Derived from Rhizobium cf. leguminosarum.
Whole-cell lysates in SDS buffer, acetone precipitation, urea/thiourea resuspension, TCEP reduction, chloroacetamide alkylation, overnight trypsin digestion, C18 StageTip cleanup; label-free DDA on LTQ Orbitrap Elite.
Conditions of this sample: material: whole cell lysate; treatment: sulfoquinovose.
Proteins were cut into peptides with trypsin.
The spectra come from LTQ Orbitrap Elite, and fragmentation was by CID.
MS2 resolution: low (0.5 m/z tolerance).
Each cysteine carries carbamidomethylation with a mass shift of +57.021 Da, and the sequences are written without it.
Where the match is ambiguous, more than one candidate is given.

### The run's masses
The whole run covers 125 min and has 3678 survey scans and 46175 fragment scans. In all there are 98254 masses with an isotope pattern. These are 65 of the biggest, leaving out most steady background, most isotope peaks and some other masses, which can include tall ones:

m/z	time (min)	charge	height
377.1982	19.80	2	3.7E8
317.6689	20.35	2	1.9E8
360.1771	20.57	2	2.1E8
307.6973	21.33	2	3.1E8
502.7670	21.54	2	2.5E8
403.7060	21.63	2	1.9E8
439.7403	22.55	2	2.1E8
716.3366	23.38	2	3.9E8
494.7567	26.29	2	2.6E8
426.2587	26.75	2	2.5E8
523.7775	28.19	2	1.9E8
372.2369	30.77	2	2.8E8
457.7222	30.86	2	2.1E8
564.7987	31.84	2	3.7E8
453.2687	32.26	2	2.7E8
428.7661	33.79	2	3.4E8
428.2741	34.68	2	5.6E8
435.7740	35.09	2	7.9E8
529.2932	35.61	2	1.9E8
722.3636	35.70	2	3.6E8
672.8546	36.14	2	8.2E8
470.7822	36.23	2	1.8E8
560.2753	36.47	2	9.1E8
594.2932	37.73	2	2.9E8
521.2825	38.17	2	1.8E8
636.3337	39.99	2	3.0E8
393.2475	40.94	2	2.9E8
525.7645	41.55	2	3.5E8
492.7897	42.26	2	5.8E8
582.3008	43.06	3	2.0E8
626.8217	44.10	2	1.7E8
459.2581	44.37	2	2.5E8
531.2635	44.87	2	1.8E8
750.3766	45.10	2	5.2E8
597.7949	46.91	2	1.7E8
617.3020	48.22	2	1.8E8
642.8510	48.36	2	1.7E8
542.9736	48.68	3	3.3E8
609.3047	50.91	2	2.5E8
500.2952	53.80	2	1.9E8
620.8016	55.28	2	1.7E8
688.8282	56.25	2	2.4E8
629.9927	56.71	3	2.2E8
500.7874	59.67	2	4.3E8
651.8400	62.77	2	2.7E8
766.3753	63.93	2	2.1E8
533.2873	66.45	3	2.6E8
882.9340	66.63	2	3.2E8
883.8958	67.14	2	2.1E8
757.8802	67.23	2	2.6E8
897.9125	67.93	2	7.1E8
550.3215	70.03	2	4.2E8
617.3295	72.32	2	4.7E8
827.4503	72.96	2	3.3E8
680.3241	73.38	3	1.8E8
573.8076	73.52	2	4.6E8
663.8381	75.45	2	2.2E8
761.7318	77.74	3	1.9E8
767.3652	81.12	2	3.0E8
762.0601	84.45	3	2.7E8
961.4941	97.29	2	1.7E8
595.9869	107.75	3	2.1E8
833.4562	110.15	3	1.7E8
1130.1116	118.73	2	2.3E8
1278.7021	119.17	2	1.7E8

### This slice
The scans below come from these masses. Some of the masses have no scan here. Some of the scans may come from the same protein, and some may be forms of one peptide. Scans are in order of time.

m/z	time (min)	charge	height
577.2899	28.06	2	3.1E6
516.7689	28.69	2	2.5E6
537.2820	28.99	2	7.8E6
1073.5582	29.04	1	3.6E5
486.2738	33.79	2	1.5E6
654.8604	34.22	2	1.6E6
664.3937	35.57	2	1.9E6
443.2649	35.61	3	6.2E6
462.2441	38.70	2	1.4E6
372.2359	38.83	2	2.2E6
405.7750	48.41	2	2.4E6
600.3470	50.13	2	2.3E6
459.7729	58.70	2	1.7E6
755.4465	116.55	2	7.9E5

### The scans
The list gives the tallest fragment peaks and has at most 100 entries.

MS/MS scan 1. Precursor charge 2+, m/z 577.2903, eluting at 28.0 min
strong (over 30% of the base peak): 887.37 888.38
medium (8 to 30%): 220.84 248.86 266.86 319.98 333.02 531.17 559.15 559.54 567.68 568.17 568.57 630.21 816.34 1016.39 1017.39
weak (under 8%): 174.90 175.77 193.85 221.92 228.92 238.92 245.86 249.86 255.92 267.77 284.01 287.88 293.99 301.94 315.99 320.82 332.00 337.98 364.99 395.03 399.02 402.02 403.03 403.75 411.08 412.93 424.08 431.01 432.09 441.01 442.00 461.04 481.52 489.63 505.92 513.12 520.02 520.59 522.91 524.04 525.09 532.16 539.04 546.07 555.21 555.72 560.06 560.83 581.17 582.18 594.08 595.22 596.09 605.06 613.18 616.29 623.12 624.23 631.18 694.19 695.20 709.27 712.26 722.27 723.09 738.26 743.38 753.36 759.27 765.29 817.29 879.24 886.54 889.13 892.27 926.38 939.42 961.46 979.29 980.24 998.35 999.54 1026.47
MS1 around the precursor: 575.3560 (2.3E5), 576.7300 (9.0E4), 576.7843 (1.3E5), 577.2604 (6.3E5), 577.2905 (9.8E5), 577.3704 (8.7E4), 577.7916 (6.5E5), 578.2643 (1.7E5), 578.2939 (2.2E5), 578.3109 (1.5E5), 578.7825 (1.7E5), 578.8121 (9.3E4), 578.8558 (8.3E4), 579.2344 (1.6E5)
Proposed peptide: HEAGEVVWAR
Reliability: near certain
From: Lipoprotein (A4U53_26635, A0A179BJS0, Rhizobium leguminosarum)
What each peak is: 432.09 y3+; 531.17 y4+; 630.21 y5+; 759.27 y6+; 816.34 y7+; 887.37 y8+; 1016.39 y9+; 266.86 b2+; 337.98 b3+; 524.04 b5+; 623.12 b6+; 722.27 b7+; 513.12 y4-H2O+; 248.86 b2-H2O+; 319.98 b3-H2O+; 238.92 a2+; 694.19 a7+; 568.17 parent-H2O++; 525.09 b5+ M+1; 532.16 y4+ M+1; 624.23 b6+ M+1; 631.18 y5+ M+1; 723.09 b7+ M+1; 817.29 y7+ M+1; 888.38 y8+ M+1; 1017.39 y9+ M+1

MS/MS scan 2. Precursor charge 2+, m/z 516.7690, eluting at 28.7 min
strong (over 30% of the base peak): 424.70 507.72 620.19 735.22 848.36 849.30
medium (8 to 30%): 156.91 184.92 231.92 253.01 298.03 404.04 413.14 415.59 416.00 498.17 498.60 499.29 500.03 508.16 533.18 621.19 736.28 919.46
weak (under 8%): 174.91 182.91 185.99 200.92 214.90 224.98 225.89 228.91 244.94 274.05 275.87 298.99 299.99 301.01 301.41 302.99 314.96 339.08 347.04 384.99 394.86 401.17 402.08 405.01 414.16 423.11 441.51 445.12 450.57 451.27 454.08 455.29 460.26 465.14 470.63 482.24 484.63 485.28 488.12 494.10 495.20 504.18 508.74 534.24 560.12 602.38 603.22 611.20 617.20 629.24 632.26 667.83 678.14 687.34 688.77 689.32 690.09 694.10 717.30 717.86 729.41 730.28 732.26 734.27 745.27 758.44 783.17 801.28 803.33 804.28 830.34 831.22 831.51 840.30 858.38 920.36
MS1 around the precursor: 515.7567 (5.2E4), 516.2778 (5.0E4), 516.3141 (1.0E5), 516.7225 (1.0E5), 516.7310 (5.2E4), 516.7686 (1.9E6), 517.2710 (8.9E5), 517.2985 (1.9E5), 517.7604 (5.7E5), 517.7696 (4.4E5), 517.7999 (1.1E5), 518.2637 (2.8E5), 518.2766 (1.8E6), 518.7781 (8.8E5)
Proposed peptide: LALDSETAGR
Reliability: near certain
From: a variant or close relative of 2-hydroxyacid dehydrogenase (EHI47_24260, A0A444HSV6, Rhizobium leguminosarum)
What each peak is: 174.91 y1+; 231.92 y2+; 302.99 y3+; 404.04 y4+; 533.18 y5+; 620.19 y6+; 735.22 y7+; 848.36 y8+; 424.70 y8++; 919.46 y9+; 184.92 b2+; 298.03 b3+; 413.14 b4+; 500.03 b5+; 629.24 b6+; 730.28 b7+; 801.28 b8+; 717.30 y7-H2O+; 415.59 y8-H2O++; 482.24 b5-H2O+; 611.20 b6-H2O+; 156.91 a2+ or y1-H2O+; 507.72 parent-H2O++; 405.01 y4+ M+1; 414.16 b4+ M+1; 534.24 y5+ M+1; 621.19 y6+ M+1; 736.28 y7+ M+1; 849.30 y8+ M+1; 920.36 y9+ M+1

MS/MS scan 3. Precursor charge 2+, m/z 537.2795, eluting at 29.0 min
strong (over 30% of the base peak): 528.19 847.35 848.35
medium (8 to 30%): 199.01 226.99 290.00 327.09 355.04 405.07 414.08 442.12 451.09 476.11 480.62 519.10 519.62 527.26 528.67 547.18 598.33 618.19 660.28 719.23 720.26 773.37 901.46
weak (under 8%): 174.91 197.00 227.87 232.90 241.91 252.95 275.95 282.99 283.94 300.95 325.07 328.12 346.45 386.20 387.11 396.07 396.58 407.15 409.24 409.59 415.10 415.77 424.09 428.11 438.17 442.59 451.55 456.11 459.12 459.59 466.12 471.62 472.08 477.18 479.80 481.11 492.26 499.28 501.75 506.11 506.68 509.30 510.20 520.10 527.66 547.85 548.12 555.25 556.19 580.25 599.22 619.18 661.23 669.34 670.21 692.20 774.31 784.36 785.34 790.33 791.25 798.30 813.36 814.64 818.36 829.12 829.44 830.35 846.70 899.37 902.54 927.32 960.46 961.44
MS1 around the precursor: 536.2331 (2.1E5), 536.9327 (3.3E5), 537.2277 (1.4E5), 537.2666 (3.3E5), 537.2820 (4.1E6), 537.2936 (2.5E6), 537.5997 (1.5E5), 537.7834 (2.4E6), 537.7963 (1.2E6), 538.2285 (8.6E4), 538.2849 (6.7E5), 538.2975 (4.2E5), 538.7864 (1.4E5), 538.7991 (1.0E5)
Proposed peptide: ILGATVNDDR
Reliability: very likely
From: Lipoprotein (A4U53_26635, A0A179BJS0, Rhizobium leguminosarum)
What each peak is: 290.00 y2+; 405.07 y3+; 519.10 y4+; 618.19 y5+; 719.23 y6+; 790.33 y7+; 847.35 y8+; 960.46 y9+; 480.62 y9++; 226.99 b2+; 355.04 b4+; 456.11 b5+; 555.25 b6+; 669.34 b7+; 784.36 b8+; 899.37 b9+; 438.17 b5-H2O+; 199.01 a2+; 327.09 a4+; 527.26 a6+; 528.19 parent-H2O++; 556.19 b6+ M+1; 619.18 y5+ M+1; 670.21 b7+ M+1; 720.26 y6+ M+1; 785.34 b8+ M+1; 791.25 y7+ M+1; 848.35 y8+ M+1; 961.44 y9+ M+1

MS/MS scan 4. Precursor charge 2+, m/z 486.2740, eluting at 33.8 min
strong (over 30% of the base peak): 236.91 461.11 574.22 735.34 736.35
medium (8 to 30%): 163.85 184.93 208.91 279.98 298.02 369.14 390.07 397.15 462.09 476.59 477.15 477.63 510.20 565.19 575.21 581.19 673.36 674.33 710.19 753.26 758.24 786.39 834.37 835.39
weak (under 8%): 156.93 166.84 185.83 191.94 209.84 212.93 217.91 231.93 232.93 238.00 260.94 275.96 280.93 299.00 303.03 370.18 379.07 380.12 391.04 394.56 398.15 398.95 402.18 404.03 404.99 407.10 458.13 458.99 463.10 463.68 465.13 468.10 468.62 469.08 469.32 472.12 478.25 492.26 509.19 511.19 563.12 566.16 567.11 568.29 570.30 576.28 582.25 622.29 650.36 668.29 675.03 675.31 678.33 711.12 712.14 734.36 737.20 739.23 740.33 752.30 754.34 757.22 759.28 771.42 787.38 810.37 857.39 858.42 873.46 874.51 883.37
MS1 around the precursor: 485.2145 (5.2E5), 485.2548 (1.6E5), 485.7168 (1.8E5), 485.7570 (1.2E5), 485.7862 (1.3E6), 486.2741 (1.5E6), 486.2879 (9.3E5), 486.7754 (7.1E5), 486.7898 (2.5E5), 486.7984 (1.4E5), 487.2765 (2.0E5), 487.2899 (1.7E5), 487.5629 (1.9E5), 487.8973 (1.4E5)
Proposed peptide: HVGLYGLGR
Reliability: near certain
From: 2-hydroxyacid dehydrogenase (EHI47_24260, A0A444HSV6, Rhizobium leguminosarum)
What each peak is: 231.93 y2+; 402.18 y4+; 565.19 y5+; 678.33 y6+; 735.34 y7+; 834.37 y8+; 236.91 b2+; 407.10 b4+; 570.30 b5+; 740.33 b7+; 275.96 b3-H2O+; 208.91 a2+; 477.15 parent-H2O++; 736.35 y7+ M+1; 835.39 y8+ M+1

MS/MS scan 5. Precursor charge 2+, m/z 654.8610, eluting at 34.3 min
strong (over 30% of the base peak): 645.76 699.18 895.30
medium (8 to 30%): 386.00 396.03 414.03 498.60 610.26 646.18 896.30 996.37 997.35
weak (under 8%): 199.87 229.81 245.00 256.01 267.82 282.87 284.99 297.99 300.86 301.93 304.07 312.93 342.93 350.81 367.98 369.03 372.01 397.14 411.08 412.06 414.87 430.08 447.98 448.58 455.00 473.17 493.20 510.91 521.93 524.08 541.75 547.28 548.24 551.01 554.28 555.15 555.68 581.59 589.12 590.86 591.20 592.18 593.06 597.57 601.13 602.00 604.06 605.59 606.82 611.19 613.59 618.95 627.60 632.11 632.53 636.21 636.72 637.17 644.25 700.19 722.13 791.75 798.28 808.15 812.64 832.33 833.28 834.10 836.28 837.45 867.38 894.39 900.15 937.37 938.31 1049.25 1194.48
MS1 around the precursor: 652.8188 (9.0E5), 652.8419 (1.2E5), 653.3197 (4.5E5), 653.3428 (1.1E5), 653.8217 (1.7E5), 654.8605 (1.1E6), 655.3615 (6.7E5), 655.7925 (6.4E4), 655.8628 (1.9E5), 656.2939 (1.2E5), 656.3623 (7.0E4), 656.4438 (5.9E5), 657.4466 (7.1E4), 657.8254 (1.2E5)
Proposed peptide: GAALTPVPETPQK
Reliability: near certain
From: 2-hydroxyacid dehydrogenase (EHI47_24260, A0A444HSV6, Rhizobium leguminosarum)
What each peak is: 372.01 y3+; 473.17 y4+; 699.18 y6+; 798.28 y7+; 895.30 y8+; 996.37 y9+; 498.60 y9++; 312.93 b4+; 414.03 b5+; 610.26 b7+; 836.28 b9+; 937.37 b10+; 396.03 b5-H2O+; 592.18 b7-H2O+; 284.99 a4+; 386.00 a5+; 645.76 parent-H2O++; 397.14 b5-H2O+ M+1; 414.87 b5+ M+1; 593.06 b7-H2O+ M+1; 611.19 b7+ M+1; 700.19 y6+ M+1; 837.45 b9+ M+1; 896.30 y8+ M+1; 938.31 b10+ M+1; 997.35 y9+ M+1

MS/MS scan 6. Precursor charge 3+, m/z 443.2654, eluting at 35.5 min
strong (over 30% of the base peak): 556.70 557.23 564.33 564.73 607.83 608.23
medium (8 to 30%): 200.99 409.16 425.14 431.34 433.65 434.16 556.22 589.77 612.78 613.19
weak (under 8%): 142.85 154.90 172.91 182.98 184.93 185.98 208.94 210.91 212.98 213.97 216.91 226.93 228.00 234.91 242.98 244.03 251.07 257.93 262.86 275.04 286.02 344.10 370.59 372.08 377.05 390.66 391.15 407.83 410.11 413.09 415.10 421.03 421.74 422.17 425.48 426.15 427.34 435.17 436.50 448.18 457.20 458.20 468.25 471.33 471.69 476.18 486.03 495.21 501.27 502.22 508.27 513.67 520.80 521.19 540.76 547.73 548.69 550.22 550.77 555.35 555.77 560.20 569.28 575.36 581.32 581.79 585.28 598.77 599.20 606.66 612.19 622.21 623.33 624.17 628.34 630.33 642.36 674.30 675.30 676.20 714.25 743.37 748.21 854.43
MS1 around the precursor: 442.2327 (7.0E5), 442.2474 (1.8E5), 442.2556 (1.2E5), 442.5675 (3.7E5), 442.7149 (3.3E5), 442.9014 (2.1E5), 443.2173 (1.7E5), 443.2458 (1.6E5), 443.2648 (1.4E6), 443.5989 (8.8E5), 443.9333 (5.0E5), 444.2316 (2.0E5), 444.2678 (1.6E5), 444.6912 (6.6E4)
Proposed peptide: ISSVVVLEPEKK
Reliability: near certain
From: Lipoprotein (A4U53_26635, A0A179BJS0, Rhizobium leguminosarum)
What each peak is: 501.27 y4+; 743.37 y6+; 471.33 y8++; 564.33 y10++; 607.83 y11++; 200.99 b2+; 585.28 b6+; 613.19 y5-NH3+; 502.22 y4+ M+1

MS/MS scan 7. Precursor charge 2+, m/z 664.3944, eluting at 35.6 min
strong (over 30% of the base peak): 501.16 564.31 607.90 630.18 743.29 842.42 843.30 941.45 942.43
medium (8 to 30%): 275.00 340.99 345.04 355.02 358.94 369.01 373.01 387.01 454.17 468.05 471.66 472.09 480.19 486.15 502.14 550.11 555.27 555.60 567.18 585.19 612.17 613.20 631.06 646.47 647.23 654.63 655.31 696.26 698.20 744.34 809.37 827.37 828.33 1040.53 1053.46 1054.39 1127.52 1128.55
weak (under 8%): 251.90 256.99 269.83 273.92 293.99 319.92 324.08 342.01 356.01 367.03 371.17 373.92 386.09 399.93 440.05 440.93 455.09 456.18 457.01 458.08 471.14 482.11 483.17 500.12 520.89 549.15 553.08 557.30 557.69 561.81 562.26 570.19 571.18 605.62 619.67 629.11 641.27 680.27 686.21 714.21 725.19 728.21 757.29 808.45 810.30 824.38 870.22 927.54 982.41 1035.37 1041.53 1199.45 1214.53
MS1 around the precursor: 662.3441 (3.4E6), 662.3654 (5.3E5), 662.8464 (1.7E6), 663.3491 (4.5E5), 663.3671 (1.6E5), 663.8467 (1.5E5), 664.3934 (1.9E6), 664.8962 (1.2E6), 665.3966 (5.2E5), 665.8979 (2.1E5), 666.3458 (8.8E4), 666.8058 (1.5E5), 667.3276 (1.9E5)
Same neutral mass as scan 6, at another charge and at about the same time. Shared peaks include scan 6's b6+, y4+, y6+, y8++, y10++ and y11++.
Proposed peptide: ISSVVVLEPEKK
Reliability: near certain
From: Lipoprotein (A4U53_26635, A0A179BJS0, Rhizobium leguminosarum)
What each peak is: 275.00 y2+; 501.16 y4+; 630.18 y5+; 743.29 y6+; 842.42 y7+; 941.45 y8+; 471.14 y8++; 1040.53 y9+; 1127.52 y10+; 564.31 y10++; 1214.53 y11+; 607.90 y11++; 387.01 b4+; 486.15 b5+; 585.19 b6+; 698.20 b7+; 827.37 b8+; 1053.46 b10+; 386.09 y3-H2O+; 612.17 y5-H2O+; 725.19 y6-H2O+; 824.38 y7-H2O+; 369.01 b4-H2O+; 567.18 b6-H2O+; 680.27 b7-H2O+; 809.37 b8-H2O+; 1035.37 b10-H2O+; 458.08 a5+; 655.31 parent-H2O++; 502.14 y4+ M+1; 631.06 y5+ M+1; 744.34 y6+ M+1; 810.30 b8-H2O+ M+1; 843.30 y7+ M+1; 942.43 y8+ M+1; 1041.53 y9+ M+1; 1054.39 b10+ M+1; 1128.55 y10+ M+1

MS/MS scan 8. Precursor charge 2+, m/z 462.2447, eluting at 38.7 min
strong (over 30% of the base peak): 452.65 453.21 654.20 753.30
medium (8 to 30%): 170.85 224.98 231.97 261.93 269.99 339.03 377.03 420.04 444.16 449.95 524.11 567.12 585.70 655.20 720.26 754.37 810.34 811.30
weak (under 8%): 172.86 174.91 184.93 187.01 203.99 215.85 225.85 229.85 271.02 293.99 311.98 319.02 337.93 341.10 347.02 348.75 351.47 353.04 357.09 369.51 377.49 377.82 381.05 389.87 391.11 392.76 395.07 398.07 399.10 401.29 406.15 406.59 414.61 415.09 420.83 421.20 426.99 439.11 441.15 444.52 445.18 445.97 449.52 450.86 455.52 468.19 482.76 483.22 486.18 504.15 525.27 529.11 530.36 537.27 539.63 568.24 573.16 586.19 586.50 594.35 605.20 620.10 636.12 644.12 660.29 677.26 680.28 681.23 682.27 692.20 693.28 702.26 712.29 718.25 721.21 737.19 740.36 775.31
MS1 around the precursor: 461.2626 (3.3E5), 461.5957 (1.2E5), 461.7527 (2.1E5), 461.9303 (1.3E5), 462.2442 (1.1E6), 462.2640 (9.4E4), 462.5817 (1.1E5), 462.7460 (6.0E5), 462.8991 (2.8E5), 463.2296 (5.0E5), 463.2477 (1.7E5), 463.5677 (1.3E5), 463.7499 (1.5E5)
Proposed peptide: LGVSFTDGK
Reliability: near certain
From: Lipoprotein (A4U53_26635, A0A179BJS0, Rhizobium leguminosarum)
What each peak is: 203.99 y2+; 319.02 y3+; 420.04 y4+; 567.12 y5+; 654.20 y6+; 753.30 y7+; 377.03 y7++; 810.34 y8+; 170.85 b2+; 269.99 b3+; 357.09 b4+; 504.15 b5+; 605.20 b6+; 720.26 b7+; 187.01 y2-NH3+; 339.03 b4-H2O+; 486.18 b5-H2O+; 702.26 b7-H2O+; 453.21 parent-H2O++; 568.24 y5+ M+1; 655.20 y6+ M+1; 721.21 b7+ M+1; 754.37 y7+ M+1; 811.30 y8+ M+1

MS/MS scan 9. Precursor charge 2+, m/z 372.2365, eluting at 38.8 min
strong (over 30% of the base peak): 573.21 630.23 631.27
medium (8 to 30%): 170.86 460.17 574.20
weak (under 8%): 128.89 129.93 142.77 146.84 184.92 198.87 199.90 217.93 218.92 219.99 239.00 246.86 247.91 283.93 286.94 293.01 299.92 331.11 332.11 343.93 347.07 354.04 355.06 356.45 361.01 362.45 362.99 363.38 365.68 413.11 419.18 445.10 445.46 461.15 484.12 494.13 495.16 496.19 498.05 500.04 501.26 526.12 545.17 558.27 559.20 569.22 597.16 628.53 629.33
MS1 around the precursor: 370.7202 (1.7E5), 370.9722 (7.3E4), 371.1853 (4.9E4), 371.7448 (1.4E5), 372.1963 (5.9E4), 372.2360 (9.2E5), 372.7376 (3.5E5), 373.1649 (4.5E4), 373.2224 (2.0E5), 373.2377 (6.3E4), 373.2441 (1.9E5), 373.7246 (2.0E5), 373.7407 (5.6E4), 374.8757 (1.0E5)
Proposed peptide: IGLEIAK
Reliability: very likely
From: 2-hydroxyacid dehydrogenase (EHI47_24260, A0A444HSV6, Rhizobium leguminosarum)
What each peak is: 146.84 y1+; 217.93 y2+; 331.11 y3+; 460.17 y4+; 573.21 y5+; 630.23 y6+; 170.86 b2+; 283.93 b3+; 413.11 b4+; 526.12 b5+; 597.16 b6+; 461.15 y4+ M+1; 574.20 y5+ M+1; 631.27 y6+ M+1

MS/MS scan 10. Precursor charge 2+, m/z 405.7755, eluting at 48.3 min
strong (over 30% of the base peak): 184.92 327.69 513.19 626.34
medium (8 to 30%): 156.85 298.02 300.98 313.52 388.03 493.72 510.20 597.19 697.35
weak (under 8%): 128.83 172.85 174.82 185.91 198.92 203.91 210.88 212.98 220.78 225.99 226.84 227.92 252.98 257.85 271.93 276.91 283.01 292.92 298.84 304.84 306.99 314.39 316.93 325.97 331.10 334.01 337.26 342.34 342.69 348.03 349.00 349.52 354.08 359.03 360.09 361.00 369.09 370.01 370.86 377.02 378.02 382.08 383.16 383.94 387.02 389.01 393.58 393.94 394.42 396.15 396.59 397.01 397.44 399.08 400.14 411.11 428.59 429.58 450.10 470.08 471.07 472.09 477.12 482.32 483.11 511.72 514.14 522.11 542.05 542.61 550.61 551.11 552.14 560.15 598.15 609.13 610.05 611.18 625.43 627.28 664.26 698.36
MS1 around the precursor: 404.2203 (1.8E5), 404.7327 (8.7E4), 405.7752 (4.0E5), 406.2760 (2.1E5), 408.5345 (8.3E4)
Proposed peptide: IAILVPGK
Reliability: near certain
From: 2-hydroxyacid dehydrogenase (EHI47_24260, A0A444HSV6, Rhizobium leguminosarum)
What each peak is: 203.91 y2+; 300.98 y3+; 400.14 y4+; 513.19 y5+; 626.34 y6+; 313.52 y6++; 697.35 y7+; 184.92 b2+; 298.02 b3+; 411.11 b4+; 510.20 b5+; 382.08 y4-H2O+; 156.85 a2+; 396.59 parent-H2O++; 514.14 y5+ M+1; 627.28 y6+ M+1; 698.36 y7+ M+1

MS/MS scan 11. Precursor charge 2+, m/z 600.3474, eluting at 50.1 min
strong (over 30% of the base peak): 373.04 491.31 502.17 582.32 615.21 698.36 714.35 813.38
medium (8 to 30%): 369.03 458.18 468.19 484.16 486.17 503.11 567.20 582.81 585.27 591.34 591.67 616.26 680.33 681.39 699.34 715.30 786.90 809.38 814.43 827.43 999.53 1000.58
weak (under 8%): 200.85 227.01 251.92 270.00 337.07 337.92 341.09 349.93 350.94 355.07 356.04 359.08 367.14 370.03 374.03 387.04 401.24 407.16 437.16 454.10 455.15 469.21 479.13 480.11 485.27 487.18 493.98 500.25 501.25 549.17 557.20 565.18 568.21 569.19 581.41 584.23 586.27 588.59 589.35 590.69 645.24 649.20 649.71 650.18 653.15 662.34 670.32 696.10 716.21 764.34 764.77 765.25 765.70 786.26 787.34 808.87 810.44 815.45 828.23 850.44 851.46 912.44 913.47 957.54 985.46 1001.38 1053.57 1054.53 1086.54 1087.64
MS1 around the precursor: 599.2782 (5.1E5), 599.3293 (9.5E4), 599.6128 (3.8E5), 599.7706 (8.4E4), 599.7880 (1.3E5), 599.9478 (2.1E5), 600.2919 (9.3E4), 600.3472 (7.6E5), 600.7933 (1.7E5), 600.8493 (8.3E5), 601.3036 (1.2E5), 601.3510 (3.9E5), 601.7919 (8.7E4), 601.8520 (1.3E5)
Against scan 7, the neutral mass is about 128.09 Da lighter. The peaks in common include that scan's b5+, b6+, b7+, b8+ and b10+. Shifted by that mass: scan 7's y4+ to 373.04 (y3+ here), y5+ to 502.17 (y4+ here), y6+ to 615.21 (y5+ here), y7+ to 714.35 (y6+ here), y8+ to 813.38 (y7+ here).
Proposed peptide: ISSVVVLEPEK
Reliability: near certain
From: Lipoprotein (A4U53_26635, A0A179BJS0, Rhizobium leguminosarum)
What each peak is: 373.04 y3+; 502.17 y4+; 615.21 y5+; 714.35 y6+; 813.38 y7+; 912.44 y8+; 999.53 y9+; 1086.54 y10+; 486.17 b5+; 585.27 b6+; 698.36 b7+; 827.43 b8+; 1053.57 b10+; 355.07 y3-H2O+; 484.16 y4-H2O+; 491.31 y9-H2O++; 270.00 b3-H2O+; 369.03 b4-H2O+; 468.19 b5-H2O+; 567.20 b6-H2O+; 680.33 b7-H2O+; 809.38 b8-H2O+; 458.18 a5+; 591.34 parent-H2O++; 370.03 b4-H2O+ M+1; 374.03 y3+ M+1; 469.21 b5-H2O+ M+1; 485.27 y4-H2O+ M+1; 487.18 b5+ M+1; 503.11 y4+ M+1; 568.21 b6-H2O+ M+1; 586.27 b6+ M+1; 616.26 y5+ M+1; 681.39 b7-H2O+ M+1; 699.34 b7+ M+1; 715.30 y6+ M+1; 810.44 b8-H2O+ M+1; 814.43 y7+ M+1; 828.23 b8+ M+1; 913.47 y8+ M+1; 1000.58 y9+ M+1; 1054.53 b10+ M+1

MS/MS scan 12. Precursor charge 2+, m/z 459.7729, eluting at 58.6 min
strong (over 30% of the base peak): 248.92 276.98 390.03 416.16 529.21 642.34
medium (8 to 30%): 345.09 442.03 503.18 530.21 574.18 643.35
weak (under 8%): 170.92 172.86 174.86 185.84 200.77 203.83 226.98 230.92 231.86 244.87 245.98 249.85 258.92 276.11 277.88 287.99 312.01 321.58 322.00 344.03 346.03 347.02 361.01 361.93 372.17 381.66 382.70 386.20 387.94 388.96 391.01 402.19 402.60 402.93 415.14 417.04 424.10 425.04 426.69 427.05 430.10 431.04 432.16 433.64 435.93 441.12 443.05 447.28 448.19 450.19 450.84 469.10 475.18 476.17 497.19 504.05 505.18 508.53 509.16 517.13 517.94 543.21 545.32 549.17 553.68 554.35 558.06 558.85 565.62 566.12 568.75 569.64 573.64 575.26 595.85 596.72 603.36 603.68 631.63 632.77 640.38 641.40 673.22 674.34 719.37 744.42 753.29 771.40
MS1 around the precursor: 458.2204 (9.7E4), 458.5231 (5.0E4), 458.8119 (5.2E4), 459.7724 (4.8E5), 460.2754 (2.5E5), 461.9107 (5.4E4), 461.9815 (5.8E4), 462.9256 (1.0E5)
Proposed peptide: FEIIAVAR
Reliability: near certain
From: 2-hydroxyacid dehydrogenase (EHI47_24260, A0A444HSV6, Rhizobium leguminosarum)
What each peak is: 245.98 y2+; 345.09 y3+; 416.16 y4+; 529.21 y5+; 642.34 y6+; 321.58 y6++; 771.40 y7+; 276.98 b2+; 390.03 b3+; 503.18 b4+; 574.18 b5+; 673.22 b6+; 744.42 b7+; 248.92 a2+; 475.18 a4+; 391.01 b3+ M+1; 417.04 y4+ M+1; 504.05 b4+ M+1; 530.21 y5+ M+1; 575.26 b5+ M+1; 643.35 y6+ M+1; 674.34 b6+ M+1

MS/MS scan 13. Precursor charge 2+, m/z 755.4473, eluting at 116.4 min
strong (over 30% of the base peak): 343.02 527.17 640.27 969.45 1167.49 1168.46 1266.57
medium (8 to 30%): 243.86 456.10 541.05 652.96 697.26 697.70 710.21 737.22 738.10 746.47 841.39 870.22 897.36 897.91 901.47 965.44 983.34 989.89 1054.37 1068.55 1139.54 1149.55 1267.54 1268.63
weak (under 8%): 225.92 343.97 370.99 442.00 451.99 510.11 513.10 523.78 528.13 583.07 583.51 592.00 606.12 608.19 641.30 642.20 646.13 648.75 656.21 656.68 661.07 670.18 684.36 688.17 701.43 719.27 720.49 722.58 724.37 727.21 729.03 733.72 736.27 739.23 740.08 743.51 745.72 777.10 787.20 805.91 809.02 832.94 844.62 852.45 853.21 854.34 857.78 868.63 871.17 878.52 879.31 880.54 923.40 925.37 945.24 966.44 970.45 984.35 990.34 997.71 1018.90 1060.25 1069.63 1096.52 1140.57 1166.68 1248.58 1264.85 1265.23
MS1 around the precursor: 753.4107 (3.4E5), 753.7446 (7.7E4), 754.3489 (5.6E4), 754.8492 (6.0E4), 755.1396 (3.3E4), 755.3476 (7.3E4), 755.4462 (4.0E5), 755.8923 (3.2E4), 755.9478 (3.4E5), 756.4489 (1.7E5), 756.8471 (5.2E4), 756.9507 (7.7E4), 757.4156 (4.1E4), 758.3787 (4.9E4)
Proposed peptide: GLAEAVDTLIAIVPK
Reliability: near certain
From: 2-hydroxyacid dehydrogenase (EHI47_24260, A0A444HSV6, Rhizobium leguminosarum)
What each peak is: 243.86 y2+; 343.02 y3+; 456.10 y4+; 527.17 y5+; 640.27 y6+; 854.34 y8+; 969.45 y9+; 1068.55 y10+; 1139.54 y11+; 370.99 b4+; 442.00 b5+; 541.05 b6+; 656.21 b7+; 870.22 b9+; 983.34 b10+; 1054.37 b11+; 1167.49 b12+; 1266.57 b13+; 510.11 y5-NH3+; 736.27 y7-NH3+; 965.44 b10-H2O+; 1149.55 b12-H2O+; 1248.58 b13-H2O+; 513.10 a6+; 746.47 parent-H2O++; 528.13 y5+ M+1; 641.30 y6+ M+1; 871.17 b9+ M+1; 966.44 b10-H2O+ M+1; 970.45 y9+ M+1; 984.35 b10+ M+1; 1069.63 y10+ M+1; 1140.57 y11+ M+1; 1168.46 b12+ M+1; 1267.54 b13+ M+1

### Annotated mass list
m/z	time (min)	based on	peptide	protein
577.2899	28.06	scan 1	HEAGEVVWAR	Lipoprotein (A0A179BJS0)
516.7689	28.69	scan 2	LALDSETAGR	a variant or close relative of 2-hydroxyacid dehydrogenase (A0A444HSV6)
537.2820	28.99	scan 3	ILGATVNDDR	Lipoprotein (A0A179BJS0)
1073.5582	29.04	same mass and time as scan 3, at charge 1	ILGATVNDDR	Lipoprotein (A0A179BJS0)
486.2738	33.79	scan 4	HVGLYGLGR	2-hydroxyacid dehydrogenase (A0A444HSV6)
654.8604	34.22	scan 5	GAALTPVPETPQK	2-hydroxyacid dehydrogenase (A0A444HSV6)
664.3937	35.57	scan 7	ISSVVVLEPEKK	Lipoprotein (A0A179BJS0)
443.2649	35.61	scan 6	ISSVVVLEPEKK	Lipoprotein (A0A179BJS0)
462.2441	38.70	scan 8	LGVSFTDGK	Lipoprotein (A0A179BJS0)
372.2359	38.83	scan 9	IGLEIAK	2-hydroxyacid dehydrogenase (A0A444HSV6)
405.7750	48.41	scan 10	IAILVPGK	2-hydroxyacid dehydrogenase (A0A444HSV6)
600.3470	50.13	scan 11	ISSVVVLEPEK	Lipoprotein (A0A179BJS0)
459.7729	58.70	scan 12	FEIIAVAR	2-hydroxyacid dehydrogenase (A0A444HSV6)
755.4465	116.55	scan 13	GLAEAVDTLIAIVPK	2-hydroxyacid dehydrogenase (A0A444HSV6)

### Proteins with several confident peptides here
- Scans 1, 3, 6, 7, 8 and 11: 5 peptides of Lipoprotein (A4U53_26635, A0A179BJS0, Rhizobium leguminosarum). These scans cover residues 51-72 and 92-110 of its 129 residues.
- Scans 2, 4, 5, 9, 10, 12 and 13: 7 peptides of 2-hydroxyacid dehydrogenase (EHI47_24260, A0A444HSV6, Rhizobium leguminosarum) or of its close relatives.